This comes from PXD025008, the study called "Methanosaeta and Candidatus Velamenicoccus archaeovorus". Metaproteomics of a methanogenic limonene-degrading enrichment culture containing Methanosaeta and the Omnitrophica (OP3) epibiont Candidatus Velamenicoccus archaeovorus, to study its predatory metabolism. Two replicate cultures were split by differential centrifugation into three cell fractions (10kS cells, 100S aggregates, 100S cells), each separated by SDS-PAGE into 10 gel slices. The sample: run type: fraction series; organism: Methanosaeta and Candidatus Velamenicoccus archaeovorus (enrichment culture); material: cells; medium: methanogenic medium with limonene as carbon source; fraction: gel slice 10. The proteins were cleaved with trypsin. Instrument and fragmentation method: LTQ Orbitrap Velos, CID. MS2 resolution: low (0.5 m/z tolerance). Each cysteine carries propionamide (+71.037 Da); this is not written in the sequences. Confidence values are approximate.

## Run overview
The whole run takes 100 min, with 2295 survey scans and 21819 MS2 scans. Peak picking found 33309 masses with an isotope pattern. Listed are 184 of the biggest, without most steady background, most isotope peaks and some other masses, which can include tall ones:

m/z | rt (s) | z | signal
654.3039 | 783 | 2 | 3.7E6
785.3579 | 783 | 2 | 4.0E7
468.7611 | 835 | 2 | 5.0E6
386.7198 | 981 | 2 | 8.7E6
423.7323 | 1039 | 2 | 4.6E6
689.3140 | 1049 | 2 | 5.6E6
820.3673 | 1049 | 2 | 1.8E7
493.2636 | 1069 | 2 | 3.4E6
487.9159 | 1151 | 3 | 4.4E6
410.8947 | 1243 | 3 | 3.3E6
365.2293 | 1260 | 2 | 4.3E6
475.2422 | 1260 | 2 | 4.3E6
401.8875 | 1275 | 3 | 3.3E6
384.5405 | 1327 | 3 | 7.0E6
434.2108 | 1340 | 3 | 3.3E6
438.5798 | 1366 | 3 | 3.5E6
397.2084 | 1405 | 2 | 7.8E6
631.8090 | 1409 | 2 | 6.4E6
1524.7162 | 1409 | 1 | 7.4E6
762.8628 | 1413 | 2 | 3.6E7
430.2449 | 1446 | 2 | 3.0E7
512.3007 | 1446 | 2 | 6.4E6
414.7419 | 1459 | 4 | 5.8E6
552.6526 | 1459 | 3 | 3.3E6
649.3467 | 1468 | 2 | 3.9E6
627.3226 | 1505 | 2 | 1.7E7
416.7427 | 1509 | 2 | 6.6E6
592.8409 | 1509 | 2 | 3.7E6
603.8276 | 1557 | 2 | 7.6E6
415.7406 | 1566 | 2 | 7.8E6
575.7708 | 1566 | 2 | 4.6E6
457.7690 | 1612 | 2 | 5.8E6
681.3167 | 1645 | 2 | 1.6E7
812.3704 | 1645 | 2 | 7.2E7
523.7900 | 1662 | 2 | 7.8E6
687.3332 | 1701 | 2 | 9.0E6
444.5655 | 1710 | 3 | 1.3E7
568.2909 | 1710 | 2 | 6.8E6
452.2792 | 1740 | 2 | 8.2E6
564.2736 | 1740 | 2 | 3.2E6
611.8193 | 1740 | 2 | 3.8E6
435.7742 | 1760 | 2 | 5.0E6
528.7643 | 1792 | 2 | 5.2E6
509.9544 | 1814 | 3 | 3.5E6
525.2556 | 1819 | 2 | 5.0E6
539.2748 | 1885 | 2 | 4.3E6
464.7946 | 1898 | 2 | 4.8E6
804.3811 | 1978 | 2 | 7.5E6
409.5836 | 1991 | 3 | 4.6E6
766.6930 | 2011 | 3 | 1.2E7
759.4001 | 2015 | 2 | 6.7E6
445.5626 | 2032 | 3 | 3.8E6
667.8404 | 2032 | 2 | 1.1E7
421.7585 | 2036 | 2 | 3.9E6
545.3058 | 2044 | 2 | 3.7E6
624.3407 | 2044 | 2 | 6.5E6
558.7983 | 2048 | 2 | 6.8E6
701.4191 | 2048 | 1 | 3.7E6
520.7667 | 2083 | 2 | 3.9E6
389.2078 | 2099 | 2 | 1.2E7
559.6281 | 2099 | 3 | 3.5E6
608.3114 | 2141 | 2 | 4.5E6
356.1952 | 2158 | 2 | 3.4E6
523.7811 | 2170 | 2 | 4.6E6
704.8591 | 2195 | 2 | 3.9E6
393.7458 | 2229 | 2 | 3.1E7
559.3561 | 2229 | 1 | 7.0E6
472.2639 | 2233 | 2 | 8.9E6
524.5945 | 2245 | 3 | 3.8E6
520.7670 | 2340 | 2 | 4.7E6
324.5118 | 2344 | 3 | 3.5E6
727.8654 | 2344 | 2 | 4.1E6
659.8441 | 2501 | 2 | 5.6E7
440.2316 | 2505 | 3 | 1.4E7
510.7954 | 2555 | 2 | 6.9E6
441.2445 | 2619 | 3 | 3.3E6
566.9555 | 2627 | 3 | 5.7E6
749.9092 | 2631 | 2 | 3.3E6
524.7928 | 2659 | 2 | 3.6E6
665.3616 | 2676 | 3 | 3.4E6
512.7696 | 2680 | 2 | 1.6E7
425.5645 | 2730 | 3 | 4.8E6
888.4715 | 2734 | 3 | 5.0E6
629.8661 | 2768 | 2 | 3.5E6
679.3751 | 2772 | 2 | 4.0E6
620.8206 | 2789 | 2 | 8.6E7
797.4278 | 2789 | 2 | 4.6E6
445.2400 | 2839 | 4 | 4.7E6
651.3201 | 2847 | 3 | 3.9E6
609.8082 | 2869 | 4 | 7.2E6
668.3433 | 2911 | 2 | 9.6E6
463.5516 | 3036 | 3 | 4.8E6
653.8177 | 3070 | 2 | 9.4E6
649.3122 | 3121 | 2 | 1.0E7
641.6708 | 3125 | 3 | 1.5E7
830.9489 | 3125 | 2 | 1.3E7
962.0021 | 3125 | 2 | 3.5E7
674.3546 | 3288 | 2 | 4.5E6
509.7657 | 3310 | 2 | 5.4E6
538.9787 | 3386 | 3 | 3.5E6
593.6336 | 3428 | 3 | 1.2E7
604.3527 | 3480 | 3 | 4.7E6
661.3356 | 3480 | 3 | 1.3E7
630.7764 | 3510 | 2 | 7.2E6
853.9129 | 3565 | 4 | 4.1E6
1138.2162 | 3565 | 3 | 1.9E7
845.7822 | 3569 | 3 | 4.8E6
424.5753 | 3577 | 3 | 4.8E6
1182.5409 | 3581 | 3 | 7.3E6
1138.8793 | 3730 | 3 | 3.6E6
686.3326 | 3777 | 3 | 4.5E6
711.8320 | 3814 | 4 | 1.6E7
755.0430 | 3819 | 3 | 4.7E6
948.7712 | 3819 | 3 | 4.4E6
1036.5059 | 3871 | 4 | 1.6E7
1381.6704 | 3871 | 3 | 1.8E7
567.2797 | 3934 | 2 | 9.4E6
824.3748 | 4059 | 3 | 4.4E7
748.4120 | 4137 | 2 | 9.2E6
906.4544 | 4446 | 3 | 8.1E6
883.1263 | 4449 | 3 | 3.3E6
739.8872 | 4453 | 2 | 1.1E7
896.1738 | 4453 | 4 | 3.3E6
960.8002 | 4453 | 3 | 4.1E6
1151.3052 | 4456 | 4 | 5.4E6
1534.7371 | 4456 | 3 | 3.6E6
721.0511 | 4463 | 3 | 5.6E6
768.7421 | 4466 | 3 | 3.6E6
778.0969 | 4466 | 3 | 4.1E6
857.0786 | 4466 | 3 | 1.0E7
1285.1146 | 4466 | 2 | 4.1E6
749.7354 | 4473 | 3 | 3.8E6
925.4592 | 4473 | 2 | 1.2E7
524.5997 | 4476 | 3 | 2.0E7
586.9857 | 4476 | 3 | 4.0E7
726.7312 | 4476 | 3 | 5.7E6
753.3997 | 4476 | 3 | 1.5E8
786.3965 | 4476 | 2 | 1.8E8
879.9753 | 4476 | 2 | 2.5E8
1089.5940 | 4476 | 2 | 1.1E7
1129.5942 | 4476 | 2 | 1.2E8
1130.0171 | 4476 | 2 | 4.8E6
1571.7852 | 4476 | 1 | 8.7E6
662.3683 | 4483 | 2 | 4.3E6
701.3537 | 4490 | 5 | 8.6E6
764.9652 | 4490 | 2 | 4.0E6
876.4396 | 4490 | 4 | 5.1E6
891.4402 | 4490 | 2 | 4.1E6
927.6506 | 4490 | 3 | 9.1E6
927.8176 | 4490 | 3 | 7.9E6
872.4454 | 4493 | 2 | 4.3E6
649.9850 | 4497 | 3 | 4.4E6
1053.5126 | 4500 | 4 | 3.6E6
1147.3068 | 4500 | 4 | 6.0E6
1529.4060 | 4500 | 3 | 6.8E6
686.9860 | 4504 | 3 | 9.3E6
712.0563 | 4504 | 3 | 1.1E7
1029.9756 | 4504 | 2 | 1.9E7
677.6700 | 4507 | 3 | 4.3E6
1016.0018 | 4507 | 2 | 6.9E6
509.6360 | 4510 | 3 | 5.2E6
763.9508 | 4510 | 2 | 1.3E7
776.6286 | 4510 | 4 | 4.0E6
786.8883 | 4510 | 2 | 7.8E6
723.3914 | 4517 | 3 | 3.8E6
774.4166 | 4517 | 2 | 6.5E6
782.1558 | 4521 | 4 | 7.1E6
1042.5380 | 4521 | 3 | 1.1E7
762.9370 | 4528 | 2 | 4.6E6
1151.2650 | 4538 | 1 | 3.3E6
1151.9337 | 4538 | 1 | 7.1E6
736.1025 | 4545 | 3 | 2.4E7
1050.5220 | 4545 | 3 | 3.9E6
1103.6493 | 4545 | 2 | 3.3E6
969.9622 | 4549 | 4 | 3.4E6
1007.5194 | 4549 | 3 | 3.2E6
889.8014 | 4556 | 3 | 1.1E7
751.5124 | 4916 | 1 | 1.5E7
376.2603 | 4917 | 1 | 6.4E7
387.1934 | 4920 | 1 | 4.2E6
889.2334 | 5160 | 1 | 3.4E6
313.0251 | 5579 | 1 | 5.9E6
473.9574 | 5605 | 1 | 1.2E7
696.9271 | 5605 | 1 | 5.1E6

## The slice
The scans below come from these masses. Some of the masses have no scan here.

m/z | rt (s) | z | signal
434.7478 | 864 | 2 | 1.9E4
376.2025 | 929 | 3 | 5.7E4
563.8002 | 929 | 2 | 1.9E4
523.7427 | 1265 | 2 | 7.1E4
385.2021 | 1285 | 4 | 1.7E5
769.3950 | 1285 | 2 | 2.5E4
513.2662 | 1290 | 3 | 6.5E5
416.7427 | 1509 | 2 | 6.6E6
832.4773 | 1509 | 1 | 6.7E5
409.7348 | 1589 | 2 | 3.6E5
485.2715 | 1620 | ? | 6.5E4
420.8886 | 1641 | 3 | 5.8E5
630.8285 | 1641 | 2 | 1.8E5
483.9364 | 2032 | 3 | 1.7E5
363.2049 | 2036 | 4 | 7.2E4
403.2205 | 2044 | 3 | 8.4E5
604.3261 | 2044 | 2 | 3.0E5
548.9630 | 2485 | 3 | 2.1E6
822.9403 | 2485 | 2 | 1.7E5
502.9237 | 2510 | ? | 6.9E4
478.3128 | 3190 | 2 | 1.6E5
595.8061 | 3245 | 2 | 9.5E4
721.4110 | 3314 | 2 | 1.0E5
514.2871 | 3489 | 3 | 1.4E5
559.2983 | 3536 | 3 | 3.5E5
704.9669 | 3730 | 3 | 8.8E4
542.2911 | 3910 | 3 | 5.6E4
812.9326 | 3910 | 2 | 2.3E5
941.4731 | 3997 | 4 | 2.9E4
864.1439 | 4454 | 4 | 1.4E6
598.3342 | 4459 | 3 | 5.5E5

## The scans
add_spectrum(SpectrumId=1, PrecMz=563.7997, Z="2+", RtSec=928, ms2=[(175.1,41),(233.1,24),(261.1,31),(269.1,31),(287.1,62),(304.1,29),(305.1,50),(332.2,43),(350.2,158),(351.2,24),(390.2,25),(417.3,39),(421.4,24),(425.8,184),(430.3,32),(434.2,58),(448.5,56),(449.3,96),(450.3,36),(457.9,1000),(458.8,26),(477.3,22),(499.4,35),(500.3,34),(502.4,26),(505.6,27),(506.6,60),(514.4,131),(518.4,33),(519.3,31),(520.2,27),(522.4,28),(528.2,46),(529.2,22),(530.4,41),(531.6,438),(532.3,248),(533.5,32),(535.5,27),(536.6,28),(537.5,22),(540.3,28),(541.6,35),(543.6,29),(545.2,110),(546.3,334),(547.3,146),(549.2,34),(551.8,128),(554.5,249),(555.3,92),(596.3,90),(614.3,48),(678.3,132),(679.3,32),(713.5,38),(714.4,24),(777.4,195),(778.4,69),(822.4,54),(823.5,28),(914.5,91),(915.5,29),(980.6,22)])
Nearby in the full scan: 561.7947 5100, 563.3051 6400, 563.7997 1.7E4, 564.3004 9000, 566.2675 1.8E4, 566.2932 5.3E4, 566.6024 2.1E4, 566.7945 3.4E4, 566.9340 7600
Peptide: VLHVM(ox)PETGK [very strong]
Ions assigned: 287.1 = y3-H2O; 305.1 = y3; 332.2 = b3-H2O; 350.2 = b3; 351.2 = b3 M+1; 417.3 = y4-NH3; 421.4 = a4; 434.2 = y4; 449.3 = b4; 450.3 = b4 M+1; 457.9 = y8 2+; 514.4 = y9 2+; 596.3 = b5; 678.3 = y6; 679.3 = y6 M+1; 777.4 = y7; 778.4 = y7 M+1; 822.4 = b7; 823.5 = b7 M+1; 914.5 = y8; 915.5 = y8 M+1; 980.6 = b9

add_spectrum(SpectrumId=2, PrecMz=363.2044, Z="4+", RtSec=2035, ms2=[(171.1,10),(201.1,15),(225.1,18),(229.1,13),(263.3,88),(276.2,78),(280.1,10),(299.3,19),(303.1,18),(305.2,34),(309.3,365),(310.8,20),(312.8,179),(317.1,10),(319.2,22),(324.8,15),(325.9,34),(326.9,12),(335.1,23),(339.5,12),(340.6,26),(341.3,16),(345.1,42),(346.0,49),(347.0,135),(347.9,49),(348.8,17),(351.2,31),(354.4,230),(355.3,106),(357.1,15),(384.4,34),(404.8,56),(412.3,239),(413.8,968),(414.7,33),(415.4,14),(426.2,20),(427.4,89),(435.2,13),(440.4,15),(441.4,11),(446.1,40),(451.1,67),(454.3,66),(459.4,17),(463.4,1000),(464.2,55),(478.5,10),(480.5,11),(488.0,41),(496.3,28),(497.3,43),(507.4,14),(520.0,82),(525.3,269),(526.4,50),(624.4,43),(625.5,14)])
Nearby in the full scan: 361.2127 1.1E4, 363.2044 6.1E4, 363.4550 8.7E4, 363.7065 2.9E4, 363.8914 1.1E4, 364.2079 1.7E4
Peptide: VAGALLVVYDHHR [very strong]
Ions assigned: 263.3 = b6 2+; 309.3 = y7 3+; 312.8 = b7 2+; 347.0 = y8 3+; 412.3 = b5; 413.8 = y6 2+; 427.4 = y11 3+; 463.4 = y7 2+; 520.0 = y8 2+; 525.3 = b6; 526.4 = b6 M+1; 624.4 = b7; 625.5 = b7 M+1

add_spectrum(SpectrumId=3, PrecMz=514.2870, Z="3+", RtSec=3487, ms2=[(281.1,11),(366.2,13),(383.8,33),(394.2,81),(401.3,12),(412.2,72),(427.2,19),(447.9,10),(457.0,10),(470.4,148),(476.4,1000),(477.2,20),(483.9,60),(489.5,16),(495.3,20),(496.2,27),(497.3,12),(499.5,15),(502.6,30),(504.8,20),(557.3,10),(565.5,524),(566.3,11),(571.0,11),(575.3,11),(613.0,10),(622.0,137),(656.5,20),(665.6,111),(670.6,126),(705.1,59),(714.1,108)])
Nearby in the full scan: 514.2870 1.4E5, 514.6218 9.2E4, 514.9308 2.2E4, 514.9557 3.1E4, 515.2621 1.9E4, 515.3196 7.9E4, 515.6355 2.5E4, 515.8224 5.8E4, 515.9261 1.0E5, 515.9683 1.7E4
Peptide: GGPSIYISHLDLLR [very strong]
Ions assigned: 383.8 = y6 2+; 394.2 = b5-H2O; 412.2 = b5; 470.4 = y12-H2O 3+; 476.4 = y12 3+; 483.9 = y8 2+; 495.3 = y13 3+; 565.5 = y9 2+; 622.0 = y10 2+; 665.6 = y11 2+; 705.1 = y12-H2O 2+; 714.1 = y12 2+

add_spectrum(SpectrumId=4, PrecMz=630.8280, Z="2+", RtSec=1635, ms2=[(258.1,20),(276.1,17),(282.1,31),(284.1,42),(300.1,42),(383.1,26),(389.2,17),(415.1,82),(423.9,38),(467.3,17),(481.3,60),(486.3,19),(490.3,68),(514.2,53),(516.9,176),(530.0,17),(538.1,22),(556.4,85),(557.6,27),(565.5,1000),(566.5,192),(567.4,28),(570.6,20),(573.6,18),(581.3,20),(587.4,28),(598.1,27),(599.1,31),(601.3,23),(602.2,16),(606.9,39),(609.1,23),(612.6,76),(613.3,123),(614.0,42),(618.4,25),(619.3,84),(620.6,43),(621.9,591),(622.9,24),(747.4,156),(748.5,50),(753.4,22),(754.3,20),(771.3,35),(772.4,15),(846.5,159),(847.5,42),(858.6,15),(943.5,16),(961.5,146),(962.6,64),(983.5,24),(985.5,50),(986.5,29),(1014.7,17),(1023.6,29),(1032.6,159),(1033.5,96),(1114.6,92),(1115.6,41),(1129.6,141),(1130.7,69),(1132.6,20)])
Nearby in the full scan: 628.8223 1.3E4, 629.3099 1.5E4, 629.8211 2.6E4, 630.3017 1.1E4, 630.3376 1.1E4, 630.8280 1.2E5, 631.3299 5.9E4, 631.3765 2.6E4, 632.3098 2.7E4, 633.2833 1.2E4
Peptide: MPADVKETLEK [very strong]
Ions assigned: 258.1 = y2-H2O; 282.1 = b3-H2O; 300.1 = b3; 389.2 = y3; 415.1 = b4; 423.9 = y7 2+; 481.3 = y8 2+; 490.3 = y4; 514.2 = b5; 516.9 = y9 2+; 556.4 = y10-H2O 2+; 565.5 = y10 2+; 601.3 = y5-H2O; 619.3 = y5; 621.9 = p-H2O 2+; 747.4 = y6; 748.5 = y6 M+1; 753.4 = b7-H2O; 771.3 = b7; 772.4 = b7 M+1; 846.5 = y7; 847.5 = y7 M+1; 943.5 = y8-H2O; 961.5 = y8; 962.6 = y8 M+1; 985.5 = b9; 986.5 = b9 M+1; 1032.6 = y9; 1033.5 = y9 M+1; 1114.6 = b10; 1115.6 = b10 M+1; 1129.6 = y10; 1130.7 = y10 M+1

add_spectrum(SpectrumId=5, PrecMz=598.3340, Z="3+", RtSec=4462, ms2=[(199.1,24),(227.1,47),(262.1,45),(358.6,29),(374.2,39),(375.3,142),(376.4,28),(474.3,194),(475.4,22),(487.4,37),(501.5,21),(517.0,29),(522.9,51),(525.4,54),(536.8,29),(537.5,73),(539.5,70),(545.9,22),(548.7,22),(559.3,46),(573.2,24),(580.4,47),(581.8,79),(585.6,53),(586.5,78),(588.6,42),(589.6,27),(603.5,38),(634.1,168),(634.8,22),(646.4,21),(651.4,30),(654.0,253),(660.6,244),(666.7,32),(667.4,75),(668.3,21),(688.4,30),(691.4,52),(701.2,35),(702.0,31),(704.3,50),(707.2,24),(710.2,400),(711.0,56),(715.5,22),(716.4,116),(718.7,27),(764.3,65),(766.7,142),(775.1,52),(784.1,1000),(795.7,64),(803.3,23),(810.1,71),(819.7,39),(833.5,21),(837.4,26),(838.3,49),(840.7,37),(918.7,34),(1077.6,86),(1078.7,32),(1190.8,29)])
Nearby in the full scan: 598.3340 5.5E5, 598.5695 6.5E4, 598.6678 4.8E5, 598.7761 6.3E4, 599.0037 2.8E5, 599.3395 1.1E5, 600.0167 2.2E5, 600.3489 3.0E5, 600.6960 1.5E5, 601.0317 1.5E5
Peptide: LLFITDKDMLEVLSR [very strong]
Ions assigned: 199.1 = a2; 227.1 = b2; 262.1 = y2; 374.2 = b3; 375.3 = y3; 376.4 = y3 M+1; 474.3 = y4; 475.4 = y4 M+1; 487.4 = b4; 539.5 = b9 2+; 545.9 = y9 2+; 654.0 = y11 2+; 660.6 = b11 2+; 710.2 = b12 2+ or y12 2+; 716.4 = y6; 766.7 = b13 2+; 784.1 = y13 2+; 810.1 = b14 2+; 1077.6 = b9; 1078.7 = b9 M+1; 1190.8 = b10

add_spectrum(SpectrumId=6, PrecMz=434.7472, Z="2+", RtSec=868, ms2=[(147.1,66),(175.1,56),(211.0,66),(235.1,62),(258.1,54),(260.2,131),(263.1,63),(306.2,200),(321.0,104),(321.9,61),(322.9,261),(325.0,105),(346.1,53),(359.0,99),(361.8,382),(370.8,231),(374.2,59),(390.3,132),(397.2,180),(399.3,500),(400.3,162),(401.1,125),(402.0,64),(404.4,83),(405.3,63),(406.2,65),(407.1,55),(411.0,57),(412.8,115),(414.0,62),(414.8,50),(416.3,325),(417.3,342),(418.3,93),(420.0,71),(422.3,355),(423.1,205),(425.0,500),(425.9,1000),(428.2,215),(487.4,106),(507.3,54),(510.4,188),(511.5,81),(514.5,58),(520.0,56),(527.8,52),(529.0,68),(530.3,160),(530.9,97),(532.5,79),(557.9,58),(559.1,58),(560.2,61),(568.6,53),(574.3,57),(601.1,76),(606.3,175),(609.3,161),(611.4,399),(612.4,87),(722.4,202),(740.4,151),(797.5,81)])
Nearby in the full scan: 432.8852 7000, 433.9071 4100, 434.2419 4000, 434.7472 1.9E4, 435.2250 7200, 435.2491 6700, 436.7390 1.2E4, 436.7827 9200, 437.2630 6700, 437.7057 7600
Peptide: AGETIHIK [very strong]
Ions assigned: 147.1 = y1; 258.1 = b3; 260.2 = y2; 306.2 = y5 2+; 361.8 = b7 2+ or y6-H2O 2+; 370.8 = y6 2+; 397.2 = y3; 399.3 = y7 2+; 425.9 = p-H2O 2+; 510.4 = y4; 511.5 = y4 M+1; 609.3 = b6; 611.4 = y5; 612.4 = y5 M+1; 722.4 = b7; 740.4 = y6; 797.5 = y7

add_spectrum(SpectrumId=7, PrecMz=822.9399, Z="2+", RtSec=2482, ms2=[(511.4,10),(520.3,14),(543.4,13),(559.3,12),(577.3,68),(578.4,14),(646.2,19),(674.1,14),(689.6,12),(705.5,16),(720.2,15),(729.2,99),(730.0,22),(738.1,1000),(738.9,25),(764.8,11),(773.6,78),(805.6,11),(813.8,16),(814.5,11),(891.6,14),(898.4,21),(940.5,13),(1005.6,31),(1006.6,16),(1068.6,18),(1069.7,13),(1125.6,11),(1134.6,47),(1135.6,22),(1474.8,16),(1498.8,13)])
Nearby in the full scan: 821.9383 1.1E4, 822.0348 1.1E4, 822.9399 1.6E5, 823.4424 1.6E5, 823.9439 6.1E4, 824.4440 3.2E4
Peptide: VAPSGVENWKGPYLK [very strong]
Ions assigned: 511.4 = b6; 520.3 = y4; 577.3 = y5; 578.4 = y5 M+1; 705.5 = y6; 729.2 = y13-H2O 2+; 738.1 = y13 2+; 773.6 = y14 2+; 940.5 = b9; 1005.6 = y8; 1006.6 = y8 M+1; 1068.6 = b10; 1069.7 = b10 M+1; 1125.6 = b11; 1134.6 = y9; 1135.6 = y9 M+1; 1498.8 = b14

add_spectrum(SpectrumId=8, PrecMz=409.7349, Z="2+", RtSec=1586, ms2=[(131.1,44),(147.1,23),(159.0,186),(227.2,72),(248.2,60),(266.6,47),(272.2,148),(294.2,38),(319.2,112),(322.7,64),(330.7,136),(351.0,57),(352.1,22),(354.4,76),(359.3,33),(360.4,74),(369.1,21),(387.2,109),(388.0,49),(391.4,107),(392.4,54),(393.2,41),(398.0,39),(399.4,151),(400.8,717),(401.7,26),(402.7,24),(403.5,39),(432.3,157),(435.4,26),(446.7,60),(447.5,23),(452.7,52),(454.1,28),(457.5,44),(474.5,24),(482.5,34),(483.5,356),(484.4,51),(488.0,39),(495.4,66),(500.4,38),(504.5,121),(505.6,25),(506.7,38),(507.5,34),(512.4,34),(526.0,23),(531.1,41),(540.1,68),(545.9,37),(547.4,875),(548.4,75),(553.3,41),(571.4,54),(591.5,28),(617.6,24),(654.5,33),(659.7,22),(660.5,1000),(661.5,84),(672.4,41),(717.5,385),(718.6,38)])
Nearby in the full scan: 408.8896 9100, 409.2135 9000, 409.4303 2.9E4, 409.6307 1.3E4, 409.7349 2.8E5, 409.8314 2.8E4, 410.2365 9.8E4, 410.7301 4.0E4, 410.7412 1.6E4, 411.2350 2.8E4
Peptide: TGLDLATK [very strong]
Ions assigned: 131.1 = a2; 147.1 = y1; 159.0 = b2; 248.2 = y2; 272.2 = b3; 319.2 = y3; 330.7 = y6 2+; 369.1 = b4-H2O; 387.2 = b4; 400.8 = p-H2O 2+; 432.3 = y4; 547.4 = y5; 548.4 = y5 M+1; 553.3 = b6-H2O; 571.4 = b6; 660.5 = y6; 661.5 = y6 M+1; 672.4 = b7; 717.5 = y7; 718.6 = y7 M+1

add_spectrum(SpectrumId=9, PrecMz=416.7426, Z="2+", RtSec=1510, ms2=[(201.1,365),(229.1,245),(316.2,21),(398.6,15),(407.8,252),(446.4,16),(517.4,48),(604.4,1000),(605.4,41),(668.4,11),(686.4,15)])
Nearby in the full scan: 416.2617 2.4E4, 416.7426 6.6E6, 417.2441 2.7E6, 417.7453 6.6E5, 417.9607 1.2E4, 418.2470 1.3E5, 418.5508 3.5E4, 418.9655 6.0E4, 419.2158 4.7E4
Peptide: DISATVVK [very strong]
Ions assigned: 201.1 = a2; 229.1 = b2; 316.2 = b3; 407.8 = p-H2O 2+; 446.4 = y4; 517.4 = y5; 604.4 = y6; 605.4 = y6 M+1; 668.4 = b7-H2O; 686.4 = b7

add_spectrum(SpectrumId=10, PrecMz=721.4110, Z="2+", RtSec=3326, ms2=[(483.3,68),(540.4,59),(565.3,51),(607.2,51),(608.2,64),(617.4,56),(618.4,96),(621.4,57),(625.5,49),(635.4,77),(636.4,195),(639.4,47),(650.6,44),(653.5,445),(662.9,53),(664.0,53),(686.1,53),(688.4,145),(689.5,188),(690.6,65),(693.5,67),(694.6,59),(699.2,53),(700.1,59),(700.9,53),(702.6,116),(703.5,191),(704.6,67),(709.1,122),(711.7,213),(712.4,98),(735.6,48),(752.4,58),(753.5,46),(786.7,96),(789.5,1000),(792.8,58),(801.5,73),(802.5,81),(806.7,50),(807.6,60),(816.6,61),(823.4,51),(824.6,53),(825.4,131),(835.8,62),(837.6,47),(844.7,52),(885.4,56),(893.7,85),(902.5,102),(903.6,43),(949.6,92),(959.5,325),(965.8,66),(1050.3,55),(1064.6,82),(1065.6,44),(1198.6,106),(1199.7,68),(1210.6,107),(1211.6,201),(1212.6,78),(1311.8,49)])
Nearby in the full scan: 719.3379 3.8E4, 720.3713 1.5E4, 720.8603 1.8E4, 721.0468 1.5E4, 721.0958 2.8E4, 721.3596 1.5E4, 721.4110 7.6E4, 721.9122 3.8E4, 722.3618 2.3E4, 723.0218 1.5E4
Peptide: VAQALGLPPSVFSR [strong]
Ions assigned: 483.3 = b5; 540.4 = b6; 635.4 = b7-H2O; 636.4 = b7-NH3 or y12 2+; 653.5 = b7; 712.4 = p-H2O 2+; 789.5 = y7; 902.5 = y8; 903.6 = y8 M+1; 959.5 = y9

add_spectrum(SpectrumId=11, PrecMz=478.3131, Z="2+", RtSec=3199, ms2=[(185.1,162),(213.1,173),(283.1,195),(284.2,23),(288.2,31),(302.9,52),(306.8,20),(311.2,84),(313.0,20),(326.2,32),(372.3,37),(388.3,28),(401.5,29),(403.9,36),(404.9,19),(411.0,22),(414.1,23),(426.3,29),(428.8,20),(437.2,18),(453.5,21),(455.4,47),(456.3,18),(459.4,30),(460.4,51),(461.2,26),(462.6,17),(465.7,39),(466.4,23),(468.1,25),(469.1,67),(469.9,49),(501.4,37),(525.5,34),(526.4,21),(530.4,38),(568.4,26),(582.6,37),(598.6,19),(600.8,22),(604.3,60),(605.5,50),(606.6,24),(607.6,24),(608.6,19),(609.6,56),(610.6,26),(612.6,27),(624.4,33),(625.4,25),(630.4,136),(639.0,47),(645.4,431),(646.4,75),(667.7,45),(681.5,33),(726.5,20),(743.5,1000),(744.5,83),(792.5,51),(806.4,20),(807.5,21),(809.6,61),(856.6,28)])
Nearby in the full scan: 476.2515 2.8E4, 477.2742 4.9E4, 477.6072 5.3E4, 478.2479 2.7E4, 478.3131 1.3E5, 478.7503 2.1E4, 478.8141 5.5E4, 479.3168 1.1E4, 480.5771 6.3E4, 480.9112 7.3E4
Peptide: VILELLQK [very strong]
Ions assigned: 185.1 = a2; 213.1 = b2; 326.2 = b3; 388.3 = y3; 455.4 = b4; 456.3 = b4 M+1; 501.4 = y4; 568.4 = b5; 630.4 = y5; 681.5 = b6; 726.5 = y6-NH3; 743.5 = y6; 744.5 = y6 M+1; 792.5 = b7-NH3; 809.6 = b7; 856.6 = y7

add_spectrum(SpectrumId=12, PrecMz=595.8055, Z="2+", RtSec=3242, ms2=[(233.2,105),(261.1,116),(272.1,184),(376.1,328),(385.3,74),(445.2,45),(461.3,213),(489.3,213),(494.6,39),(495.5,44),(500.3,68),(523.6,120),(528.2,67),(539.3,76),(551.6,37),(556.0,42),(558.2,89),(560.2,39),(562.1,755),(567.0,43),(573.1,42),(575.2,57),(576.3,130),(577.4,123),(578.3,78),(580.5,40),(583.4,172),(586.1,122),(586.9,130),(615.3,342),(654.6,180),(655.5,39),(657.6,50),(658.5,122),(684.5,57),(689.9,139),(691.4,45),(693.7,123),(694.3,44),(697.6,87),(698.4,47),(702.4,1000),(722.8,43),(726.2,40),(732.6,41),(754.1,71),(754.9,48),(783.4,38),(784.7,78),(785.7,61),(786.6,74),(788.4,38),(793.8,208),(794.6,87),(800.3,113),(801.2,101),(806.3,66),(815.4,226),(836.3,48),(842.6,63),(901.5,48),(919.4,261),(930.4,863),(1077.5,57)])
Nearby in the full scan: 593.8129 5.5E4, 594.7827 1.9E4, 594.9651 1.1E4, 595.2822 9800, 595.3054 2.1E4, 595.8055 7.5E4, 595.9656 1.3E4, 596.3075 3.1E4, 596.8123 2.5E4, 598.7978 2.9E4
Peptide: IFDISN(deam)DIPR [very strong]
Ions assigned: 233.2 = a2; 261.1 = b2; 272.1 = y2; 376.1 = b3; 385.3 = y3; 461.3 = a4; 489.3 = b4; 500.3 = y4; 539.3 = y9 2+; 576.3 = b5; 586.9 = p-H2O 2+; 615.3 = y5; 691.4 = b6; 702.4 = y6; 788.4 = b7-H2O; 806.3 = b7; 815.4 = y7; 901.5 = b8-H2O; 919.4 = b8; 930.4 = y8; 1077.5 = y9

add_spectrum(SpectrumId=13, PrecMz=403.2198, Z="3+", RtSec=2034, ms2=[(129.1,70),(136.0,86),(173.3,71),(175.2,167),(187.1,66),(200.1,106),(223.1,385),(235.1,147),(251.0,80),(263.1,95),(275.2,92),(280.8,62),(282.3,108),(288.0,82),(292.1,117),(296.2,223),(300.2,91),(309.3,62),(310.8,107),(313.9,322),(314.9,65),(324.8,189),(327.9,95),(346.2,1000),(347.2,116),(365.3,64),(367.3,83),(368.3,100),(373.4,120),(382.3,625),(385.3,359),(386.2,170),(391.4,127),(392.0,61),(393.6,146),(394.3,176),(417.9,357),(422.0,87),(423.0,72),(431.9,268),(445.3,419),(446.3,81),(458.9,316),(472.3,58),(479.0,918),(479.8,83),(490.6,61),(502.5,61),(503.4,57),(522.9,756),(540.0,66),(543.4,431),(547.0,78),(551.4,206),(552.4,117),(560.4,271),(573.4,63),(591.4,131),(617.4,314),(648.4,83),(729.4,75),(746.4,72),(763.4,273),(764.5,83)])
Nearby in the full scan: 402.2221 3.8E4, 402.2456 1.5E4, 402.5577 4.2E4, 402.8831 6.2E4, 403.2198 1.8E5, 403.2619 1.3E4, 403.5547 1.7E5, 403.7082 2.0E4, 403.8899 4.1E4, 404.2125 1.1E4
Peptide: YKIWGDVAQK [very strong]
Ions assigned: 275.2 = y2; 280.8 = y5 2+; 296.2 = b4 2+; 309.3 = y6 2+; 324.8 = b5 2+; 346.2 = y3; 373.4 = b6-H2O 2+; 382.3 = b6 2+; 431.9 = b7 2+; 445.3 = y4; 446.3 = y4 M+1; 458.9 = y8 2+; 522.9 = y9 2+; 560.4 = y5; 573.4 = b4-H2O; 591.4 = b4; 617.4 = y6; 648.4 = b5; 746.4 = b6-NH3; 763.4 = b6; 764.5 = b6 M+1

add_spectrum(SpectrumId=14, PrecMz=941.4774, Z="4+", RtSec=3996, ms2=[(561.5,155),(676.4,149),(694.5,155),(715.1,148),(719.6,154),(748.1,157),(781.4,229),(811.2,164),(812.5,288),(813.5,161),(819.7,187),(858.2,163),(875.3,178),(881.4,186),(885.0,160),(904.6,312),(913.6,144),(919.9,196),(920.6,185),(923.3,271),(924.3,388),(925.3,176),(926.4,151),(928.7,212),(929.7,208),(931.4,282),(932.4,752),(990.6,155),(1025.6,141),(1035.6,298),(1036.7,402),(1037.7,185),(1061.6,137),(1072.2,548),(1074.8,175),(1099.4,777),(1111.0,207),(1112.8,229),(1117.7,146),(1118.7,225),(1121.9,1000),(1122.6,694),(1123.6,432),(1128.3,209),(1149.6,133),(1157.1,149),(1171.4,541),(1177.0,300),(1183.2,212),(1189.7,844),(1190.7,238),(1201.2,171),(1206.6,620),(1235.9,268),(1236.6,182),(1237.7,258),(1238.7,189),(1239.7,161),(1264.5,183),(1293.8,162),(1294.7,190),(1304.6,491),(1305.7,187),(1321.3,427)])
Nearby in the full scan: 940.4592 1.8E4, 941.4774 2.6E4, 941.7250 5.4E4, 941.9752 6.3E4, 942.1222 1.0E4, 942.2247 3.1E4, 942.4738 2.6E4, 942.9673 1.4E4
Peptide: EAIKQVQELAEKNGVDFDGAVVEGNPSDEIISYAK [very strong]
Ions assigned: 676.4 = y6-H2O; 694.5 = y6; 819.7 = b15 2+; 932.4 = y18 2+; 1025.6 = y9; 1036.7 = b19 2+; 1072.2 = b20 2+; 1099.4 = b31 3+; 1121.9 = b21 2+; 1122.6 = y10; 1123.6 = y10 M+1; 1171.4 = b22 2+; 1206.6 = b34 3+; 1235.9 = b23 2+; 1264.5 = b24 2+; 1293.8 = y12; 1321.3 = b25 2+

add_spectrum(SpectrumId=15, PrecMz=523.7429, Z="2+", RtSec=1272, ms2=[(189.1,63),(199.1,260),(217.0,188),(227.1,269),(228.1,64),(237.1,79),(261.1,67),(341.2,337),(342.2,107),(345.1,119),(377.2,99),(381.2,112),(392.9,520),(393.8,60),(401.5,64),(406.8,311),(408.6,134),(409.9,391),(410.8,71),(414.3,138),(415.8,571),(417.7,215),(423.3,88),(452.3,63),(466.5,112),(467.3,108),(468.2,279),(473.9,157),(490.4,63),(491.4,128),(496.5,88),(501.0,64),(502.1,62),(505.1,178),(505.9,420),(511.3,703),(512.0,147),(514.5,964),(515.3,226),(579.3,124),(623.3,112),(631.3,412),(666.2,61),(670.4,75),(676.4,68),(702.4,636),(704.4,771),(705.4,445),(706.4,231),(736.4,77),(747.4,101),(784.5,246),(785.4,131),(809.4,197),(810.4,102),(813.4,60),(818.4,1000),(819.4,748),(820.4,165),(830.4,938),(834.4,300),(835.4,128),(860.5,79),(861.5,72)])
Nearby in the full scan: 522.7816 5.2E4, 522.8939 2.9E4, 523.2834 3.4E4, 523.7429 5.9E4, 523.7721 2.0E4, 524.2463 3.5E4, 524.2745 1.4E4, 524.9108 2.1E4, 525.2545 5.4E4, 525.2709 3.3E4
Peptide: SEQAYSSFK [very strong]
Ions assigned: 189.1 = a2; 199.1 = b2-H2O; 217.0 = b2; 345.1 = b3; 381.2 = y3; 415.8 = y7 2+; 468.2 = y4; 514.5 = p-H2O 2+; 579.3 = b5; 631.3 = y5; 666.2 = b6; 702.4 = y6; 736.4 = b7-NH3; 813.4 = y7-NH3; 830.4 = y7

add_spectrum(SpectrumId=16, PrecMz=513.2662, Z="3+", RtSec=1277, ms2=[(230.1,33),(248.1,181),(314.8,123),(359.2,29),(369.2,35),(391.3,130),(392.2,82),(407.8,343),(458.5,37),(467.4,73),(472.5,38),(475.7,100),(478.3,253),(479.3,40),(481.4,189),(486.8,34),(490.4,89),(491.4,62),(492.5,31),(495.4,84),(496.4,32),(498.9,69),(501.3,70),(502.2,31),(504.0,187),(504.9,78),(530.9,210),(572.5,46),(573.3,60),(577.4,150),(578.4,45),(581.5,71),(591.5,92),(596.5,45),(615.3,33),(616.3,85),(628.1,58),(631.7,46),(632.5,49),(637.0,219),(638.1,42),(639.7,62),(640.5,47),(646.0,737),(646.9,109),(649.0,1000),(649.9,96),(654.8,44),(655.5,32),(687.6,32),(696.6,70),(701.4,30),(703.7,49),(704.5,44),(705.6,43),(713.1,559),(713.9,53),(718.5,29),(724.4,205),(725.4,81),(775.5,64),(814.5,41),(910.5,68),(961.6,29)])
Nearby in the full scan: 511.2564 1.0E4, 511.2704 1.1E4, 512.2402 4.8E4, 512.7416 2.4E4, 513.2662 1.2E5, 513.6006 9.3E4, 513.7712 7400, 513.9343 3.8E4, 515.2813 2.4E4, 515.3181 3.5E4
Peptide: IKDRDADFVTETK [very strong]
Ions assigned: 248.1 = y2; 314.8 = b5 2+; 359.2 = y3-H2O; 407.8 = b7 2+; 475.7 = y12 3+; 478.3 = y4; 479.3 = y4 M+1; 481.4 = b8 2+; 495.4 = b4-H2O; 530.9 = b9 2+; 577.4 = y5; 578.4 = y5 M+1; 581.5 = b10 2+; 591.5 = y10 2+; 637.0 = b11-H2O 2+; 646.0 = b11 2+; 649.0 = y11 2+; 696.6 = b12 2+; 713.1 = y12 2+; 724.4 = y6; 725.4 = y6 M+1; 814.5 = b7; 910.5 = y8; 961.6 = b8

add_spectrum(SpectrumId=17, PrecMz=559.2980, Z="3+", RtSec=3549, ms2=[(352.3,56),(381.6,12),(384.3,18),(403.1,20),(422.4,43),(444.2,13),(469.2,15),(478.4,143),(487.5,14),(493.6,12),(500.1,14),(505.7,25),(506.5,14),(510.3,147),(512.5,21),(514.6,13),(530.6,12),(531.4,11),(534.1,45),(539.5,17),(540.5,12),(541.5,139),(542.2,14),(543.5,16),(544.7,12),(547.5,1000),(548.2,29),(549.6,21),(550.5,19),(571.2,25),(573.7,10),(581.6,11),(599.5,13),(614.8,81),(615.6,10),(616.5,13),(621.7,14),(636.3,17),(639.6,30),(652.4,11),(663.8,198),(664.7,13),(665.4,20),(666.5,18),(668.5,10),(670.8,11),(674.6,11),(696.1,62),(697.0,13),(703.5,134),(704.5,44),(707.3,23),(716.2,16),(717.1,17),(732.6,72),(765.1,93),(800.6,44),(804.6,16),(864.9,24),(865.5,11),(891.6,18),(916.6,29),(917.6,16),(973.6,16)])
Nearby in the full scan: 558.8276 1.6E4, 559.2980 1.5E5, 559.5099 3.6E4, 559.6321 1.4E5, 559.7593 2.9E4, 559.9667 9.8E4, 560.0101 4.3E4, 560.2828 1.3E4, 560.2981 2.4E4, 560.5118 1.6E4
Peptide: QGNVISWSTPGVVGFK [strong]
Ions assigned: 352.3 = y7 2+; 403.1 = y8 2+; 478.4 = b9-H2O 2+; 512.5 = b5; 549.6 = y5; 639.6 = y12 2+; 663.8 = b13 2+; 703.5 = y7; 704.5 = y7 M+1

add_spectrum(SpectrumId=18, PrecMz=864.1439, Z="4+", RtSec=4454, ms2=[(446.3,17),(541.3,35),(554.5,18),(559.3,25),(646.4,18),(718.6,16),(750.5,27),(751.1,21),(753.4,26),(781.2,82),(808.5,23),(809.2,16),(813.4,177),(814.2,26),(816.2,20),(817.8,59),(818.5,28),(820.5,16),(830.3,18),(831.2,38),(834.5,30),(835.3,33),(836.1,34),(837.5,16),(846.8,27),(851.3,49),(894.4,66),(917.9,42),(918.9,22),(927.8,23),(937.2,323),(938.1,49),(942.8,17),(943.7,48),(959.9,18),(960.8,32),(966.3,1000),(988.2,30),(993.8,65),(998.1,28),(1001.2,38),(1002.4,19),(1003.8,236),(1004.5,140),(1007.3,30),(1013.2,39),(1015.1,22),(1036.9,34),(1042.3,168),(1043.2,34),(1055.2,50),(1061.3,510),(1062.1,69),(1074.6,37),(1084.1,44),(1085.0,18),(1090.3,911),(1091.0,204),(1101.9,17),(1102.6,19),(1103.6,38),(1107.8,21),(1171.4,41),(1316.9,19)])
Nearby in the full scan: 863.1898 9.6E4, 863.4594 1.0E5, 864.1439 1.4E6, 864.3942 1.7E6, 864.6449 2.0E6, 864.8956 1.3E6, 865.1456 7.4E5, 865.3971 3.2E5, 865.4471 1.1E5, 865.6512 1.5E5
Peptide: DASGDISGYTFHMADVATDNYDREFSLGLASK [very strong]
Ions assigned: 541.3 = b6-H2O; 559.3 = b6; 781.2 = y21 3+; 834.5 = b16 2+; 937.2 = y25 3+; 943.7 = y17 2+; 966.3 = y26 3+; 1001.2 = y18 2+; 1003.8 = y27 3+; 1061.3 = y29 3+; 1090.3 = y30 3+

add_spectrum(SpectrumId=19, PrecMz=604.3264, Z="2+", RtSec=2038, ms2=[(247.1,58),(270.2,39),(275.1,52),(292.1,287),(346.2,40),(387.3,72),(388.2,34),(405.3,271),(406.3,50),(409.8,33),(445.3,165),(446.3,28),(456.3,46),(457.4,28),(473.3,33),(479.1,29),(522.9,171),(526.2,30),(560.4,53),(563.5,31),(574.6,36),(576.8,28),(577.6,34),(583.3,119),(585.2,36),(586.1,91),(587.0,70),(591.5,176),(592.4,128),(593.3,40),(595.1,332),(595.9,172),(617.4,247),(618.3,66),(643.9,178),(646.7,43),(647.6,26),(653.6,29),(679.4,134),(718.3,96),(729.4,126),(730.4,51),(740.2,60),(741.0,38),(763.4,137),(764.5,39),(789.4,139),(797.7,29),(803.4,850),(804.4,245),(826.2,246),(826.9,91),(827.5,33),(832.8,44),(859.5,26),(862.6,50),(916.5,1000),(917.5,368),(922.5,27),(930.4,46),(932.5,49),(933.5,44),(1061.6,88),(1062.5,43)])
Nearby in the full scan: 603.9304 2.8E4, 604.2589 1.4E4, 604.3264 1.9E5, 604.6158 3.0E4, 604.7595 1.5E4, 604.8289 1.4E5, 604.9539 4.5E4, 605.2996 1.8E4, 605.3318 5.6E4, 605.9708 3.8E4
Same neutral mass as scan 13, in a different charge state and at about the same time. The peaks in common include that scan's b4, b6, y3, y4, y5, y6 and y9 2+.
Peptide: YKIWGDVAQK [very strong]
Ions assigned: 292.1 = b2; 346.2 = y3; 387.3 = b3-H2O; 405.3 = b3; 406.3 = b3 M+1; 445.3 = y4; 446.3 = y4 M+1; 522.9 = y9 2+; 560.4 = y5; 591.5 = b4; 595.1 = p-H2O 2+; 617.4 = y6; 618.3 = y6 M+1; 763.4 = b6; 764.5 = b6 M+1; 803.4 = y7; 804.4 = y7 M+1; 862.6 = b7; 916.5 = y8; 917.5 = y8 M+1; 933.5 = b8; 1061.6 = b9; 1062.5 = b9 M+1

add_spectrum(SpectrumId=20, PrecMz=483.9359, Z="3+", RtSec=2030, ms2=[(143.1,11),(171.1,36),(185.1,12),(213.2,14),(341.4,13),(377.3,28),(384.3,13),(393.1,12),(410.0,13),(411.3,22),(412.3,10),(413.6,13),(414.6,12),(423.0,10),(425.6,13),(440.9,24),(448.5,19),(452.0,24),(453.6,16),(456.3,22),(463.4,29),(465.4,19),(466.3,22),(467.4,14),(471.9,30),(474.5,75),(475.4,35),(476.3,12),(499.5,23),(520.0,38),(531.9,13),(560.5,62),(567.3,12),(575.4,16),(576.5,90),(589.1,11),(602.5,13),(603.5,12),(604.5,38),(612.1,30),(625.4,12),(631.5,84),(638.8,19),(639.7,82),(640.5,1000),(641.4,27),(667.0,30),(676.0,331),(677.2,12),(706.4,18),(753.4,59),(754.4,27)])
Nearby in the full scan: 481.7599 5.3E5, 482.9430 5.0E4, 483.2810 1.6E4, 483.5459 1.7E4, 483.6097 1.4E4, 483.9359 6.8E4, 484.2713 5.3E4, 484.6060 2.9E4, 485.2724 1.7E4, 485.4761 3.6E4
Peptide: VAGALLVVYDHHR [very strong]
Ions assigned: 171.1 = b2; 463.4 = y7 2+; 520.0 = y8 2+; 576.5 = y9 2+; 612.1 = y10 2+; 631.5 = y11-H2O 2+; 640.5 = y11 2+; 676.0 = y12 2+

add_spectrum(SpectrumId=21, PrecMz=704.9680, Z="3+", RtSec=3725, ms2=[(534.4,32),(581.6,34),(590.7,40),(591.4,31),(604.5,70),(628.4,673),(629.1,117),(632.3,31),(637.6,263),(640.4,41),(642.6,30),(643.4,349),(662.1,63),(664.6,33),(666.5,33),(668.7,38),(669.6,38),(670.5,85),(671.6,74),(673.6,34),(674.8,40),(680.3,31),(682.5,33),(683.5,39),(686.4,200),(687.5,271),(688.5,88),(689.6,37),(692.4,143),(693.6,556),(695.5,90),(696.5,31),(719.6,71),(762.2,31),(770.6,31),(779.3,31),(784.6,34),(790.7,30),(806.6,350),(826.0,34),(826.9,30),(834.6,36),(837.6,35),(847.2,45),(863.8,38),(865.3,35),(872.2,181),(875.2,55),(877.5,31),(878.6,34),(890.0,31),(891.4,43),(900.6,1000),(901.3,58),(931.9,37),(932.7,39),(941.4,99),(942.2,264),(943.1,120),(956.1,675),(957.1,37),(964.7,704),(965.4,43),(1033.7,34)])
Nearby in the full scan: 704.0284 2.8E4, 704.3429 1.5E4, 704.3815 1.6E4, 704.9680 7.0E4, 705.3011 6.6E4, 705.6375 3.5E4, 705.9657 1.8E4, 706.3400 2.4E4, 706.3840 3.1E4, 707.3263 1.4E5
Peptide: GQQGMCDDFFEIHWSNK [very strong]
Ions assigned: 534.4 = y4; 643.4 = y15 3+; 806.6 = y12 2+; 872.2 = y13 2+; 900.6 = y14 2+; 964.7 = y15 2+

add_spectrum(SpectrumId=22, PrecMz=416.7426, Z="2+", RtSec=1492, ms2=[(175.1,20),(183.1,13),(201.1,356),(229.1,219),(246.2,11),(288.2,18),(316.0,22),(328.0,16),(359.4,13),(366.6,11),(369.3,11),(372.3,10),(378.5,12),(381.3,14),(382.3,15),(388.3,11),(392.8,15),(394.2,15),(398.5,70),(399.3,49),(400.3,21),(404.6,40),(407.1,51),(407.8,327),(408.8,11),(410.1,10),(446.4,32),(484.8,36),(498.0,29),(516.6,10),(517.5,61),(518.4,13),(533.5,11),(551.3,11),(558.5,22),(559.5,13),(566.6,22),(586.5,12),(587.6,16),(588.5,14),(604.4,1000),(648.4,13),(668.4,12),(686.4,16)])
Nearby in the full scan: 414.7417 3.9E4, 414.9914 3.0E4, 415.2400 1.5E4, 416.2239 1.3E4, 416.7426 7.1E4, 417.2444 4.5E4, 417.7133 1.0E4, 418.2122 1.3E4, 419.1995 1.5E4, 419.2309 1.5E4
Same precursor as scan 9 and at about the same time. The peaks in common include scan 9's b2, b3, y4, y5 and y6.
Peptide: DISATVVK [very strong]
Ions assigned: 201.1 = a2; 229.1 = b2; 316.0 = b3; 407.8 = p-H2O 2+; 446.4 = y4; 517.5 = y5; 518.4 = y5 M+1; 604.4 = y6

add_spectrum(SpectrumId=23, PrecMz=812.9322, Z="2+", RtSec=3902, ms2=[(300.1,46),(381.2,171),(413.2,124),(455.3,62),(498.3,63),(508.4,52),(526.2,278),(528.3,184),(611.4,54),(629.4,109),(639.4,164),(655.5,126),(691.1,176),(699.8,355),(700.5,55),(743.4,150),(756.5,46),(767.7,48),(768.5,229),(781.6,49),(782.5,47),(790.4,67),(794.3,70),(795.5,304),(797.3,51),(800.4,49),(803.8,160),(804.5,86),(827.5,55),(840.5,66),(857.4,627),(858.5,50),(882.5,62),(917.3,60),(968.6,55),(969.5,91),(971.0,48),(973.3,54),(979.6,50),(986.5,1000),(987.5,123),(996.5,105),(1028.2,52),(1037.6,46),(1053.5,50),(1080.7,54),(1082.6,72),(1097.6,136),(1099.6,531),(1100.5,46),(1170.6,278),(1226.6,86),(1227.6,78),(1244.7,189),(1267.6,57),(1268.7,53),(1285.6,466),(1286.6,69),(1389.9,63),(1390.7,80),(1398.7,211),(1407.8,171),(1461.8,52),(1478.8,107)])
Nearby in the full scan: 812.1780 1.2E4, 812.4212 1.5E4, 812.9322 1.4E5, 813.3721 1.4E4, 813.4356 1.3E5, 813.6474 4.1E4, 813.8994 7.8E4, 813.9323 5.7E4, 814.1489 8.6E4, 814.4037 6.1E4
Peptide: ILIDALENNTFYAK [very strong]
Ions assigned: 381.2 = y3; 455.3 = b4; 498.3 = a5; 508.4 = b5-H2O; 526.2 = b5; 528.3 = y4; 629.4 = y5; 639.4 = b6; 691.1 = y12-H2O 2+; 699.8 = y12 2+; 743.4 = y6; 756.5 = y13 2+; 768.5 = b7; 803.8 = p-H2O 2+; 840.5 = y7-NH3; 857.4 = y7; 858.5 = y7 M+1; 882.5 = b8; 969.5 = y8-NH3; 979.6 = b9-NH3; 986.5 = y8; 987.5 = y8 M+1; 996.5 = b9; 1080.7 = b10-NH3; 1082.6 = y9-NH3; 1097.6 = b10; 1099.6 = y9; 1100.5 = y9 M+1; 1170.6 = y10; 1226.6 = b11-H2O; 1244.7 = b11; 1267.6 = y11-H2O; 1285.6 = y11; 1286.6 = y11 M+1; 1389.9 = b12-H2O; 1390.7 = b12-NH3; 1398.7 = y12; 1407.8 = b12; 1461.8 = b13-NH3; 1478.8 = b13

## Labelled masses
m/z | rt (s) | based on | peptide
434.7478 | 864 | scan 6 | AGETIHIK
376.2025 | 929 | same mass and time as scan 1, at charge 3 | VLHVM(ox)PETGK
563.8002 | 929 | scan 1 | VLHVM(ox)PETGK
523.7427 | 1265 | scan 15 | SEQAYSSFK
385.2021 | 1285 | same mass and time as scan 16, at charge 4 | IKDRDADFVTETK
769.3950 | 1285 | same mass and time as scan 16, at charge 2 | IKDRDADFVTETK
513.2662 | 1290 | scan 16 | IKDRDADFVTETK
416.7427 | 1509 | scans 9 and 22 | DISATVVK
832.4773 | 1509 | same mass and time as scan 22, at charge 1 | DISATVVK
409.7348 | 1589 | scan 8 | TGLDLATK
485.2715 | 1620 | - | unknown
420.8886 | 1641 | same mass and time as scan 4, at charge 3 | MPADVKETLEK
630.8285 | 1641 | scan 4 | MPADVKETLEK
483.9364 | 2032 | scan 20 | VAGALLVVYDHHR
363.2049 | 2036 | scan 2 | VAGALLVVYDHHR
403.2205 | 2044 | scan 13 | YKIWGDVAQK
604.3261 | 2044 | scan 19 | YKIWGDVAQK
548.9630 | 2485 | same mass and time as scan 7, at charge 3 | VAPSGVENWKGPYLK
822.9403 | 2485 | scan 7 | VAPSGVENWKGPYLK
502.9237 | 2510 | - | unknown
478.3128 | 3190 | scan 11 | VILELLQK
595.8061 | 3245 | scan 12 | IFDISN(deam)DIPR
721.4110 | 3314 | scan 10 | VAQALGLPPSVFSR
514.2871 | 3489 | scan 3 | GGPSIYISHLDLLR
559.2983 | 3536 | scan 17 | QGNVISWSTPGVVGFK
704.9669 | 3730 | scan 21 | GQQGMCDDFFEIHWSNK
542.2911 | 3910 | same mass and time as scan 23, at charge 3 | ILIDALENNTFYAK
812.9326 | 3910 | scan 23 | ILIDALENNTFYAK
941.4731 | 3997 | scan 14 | EAIKQVQELAEKNGVDFDGAVVEGNPSDEIISYAK
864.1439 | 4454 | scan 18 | DASGDISGYTFHMADVATDNYDREFSLGLASK
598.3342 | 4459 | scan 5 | LLFITDKDMLEVLSR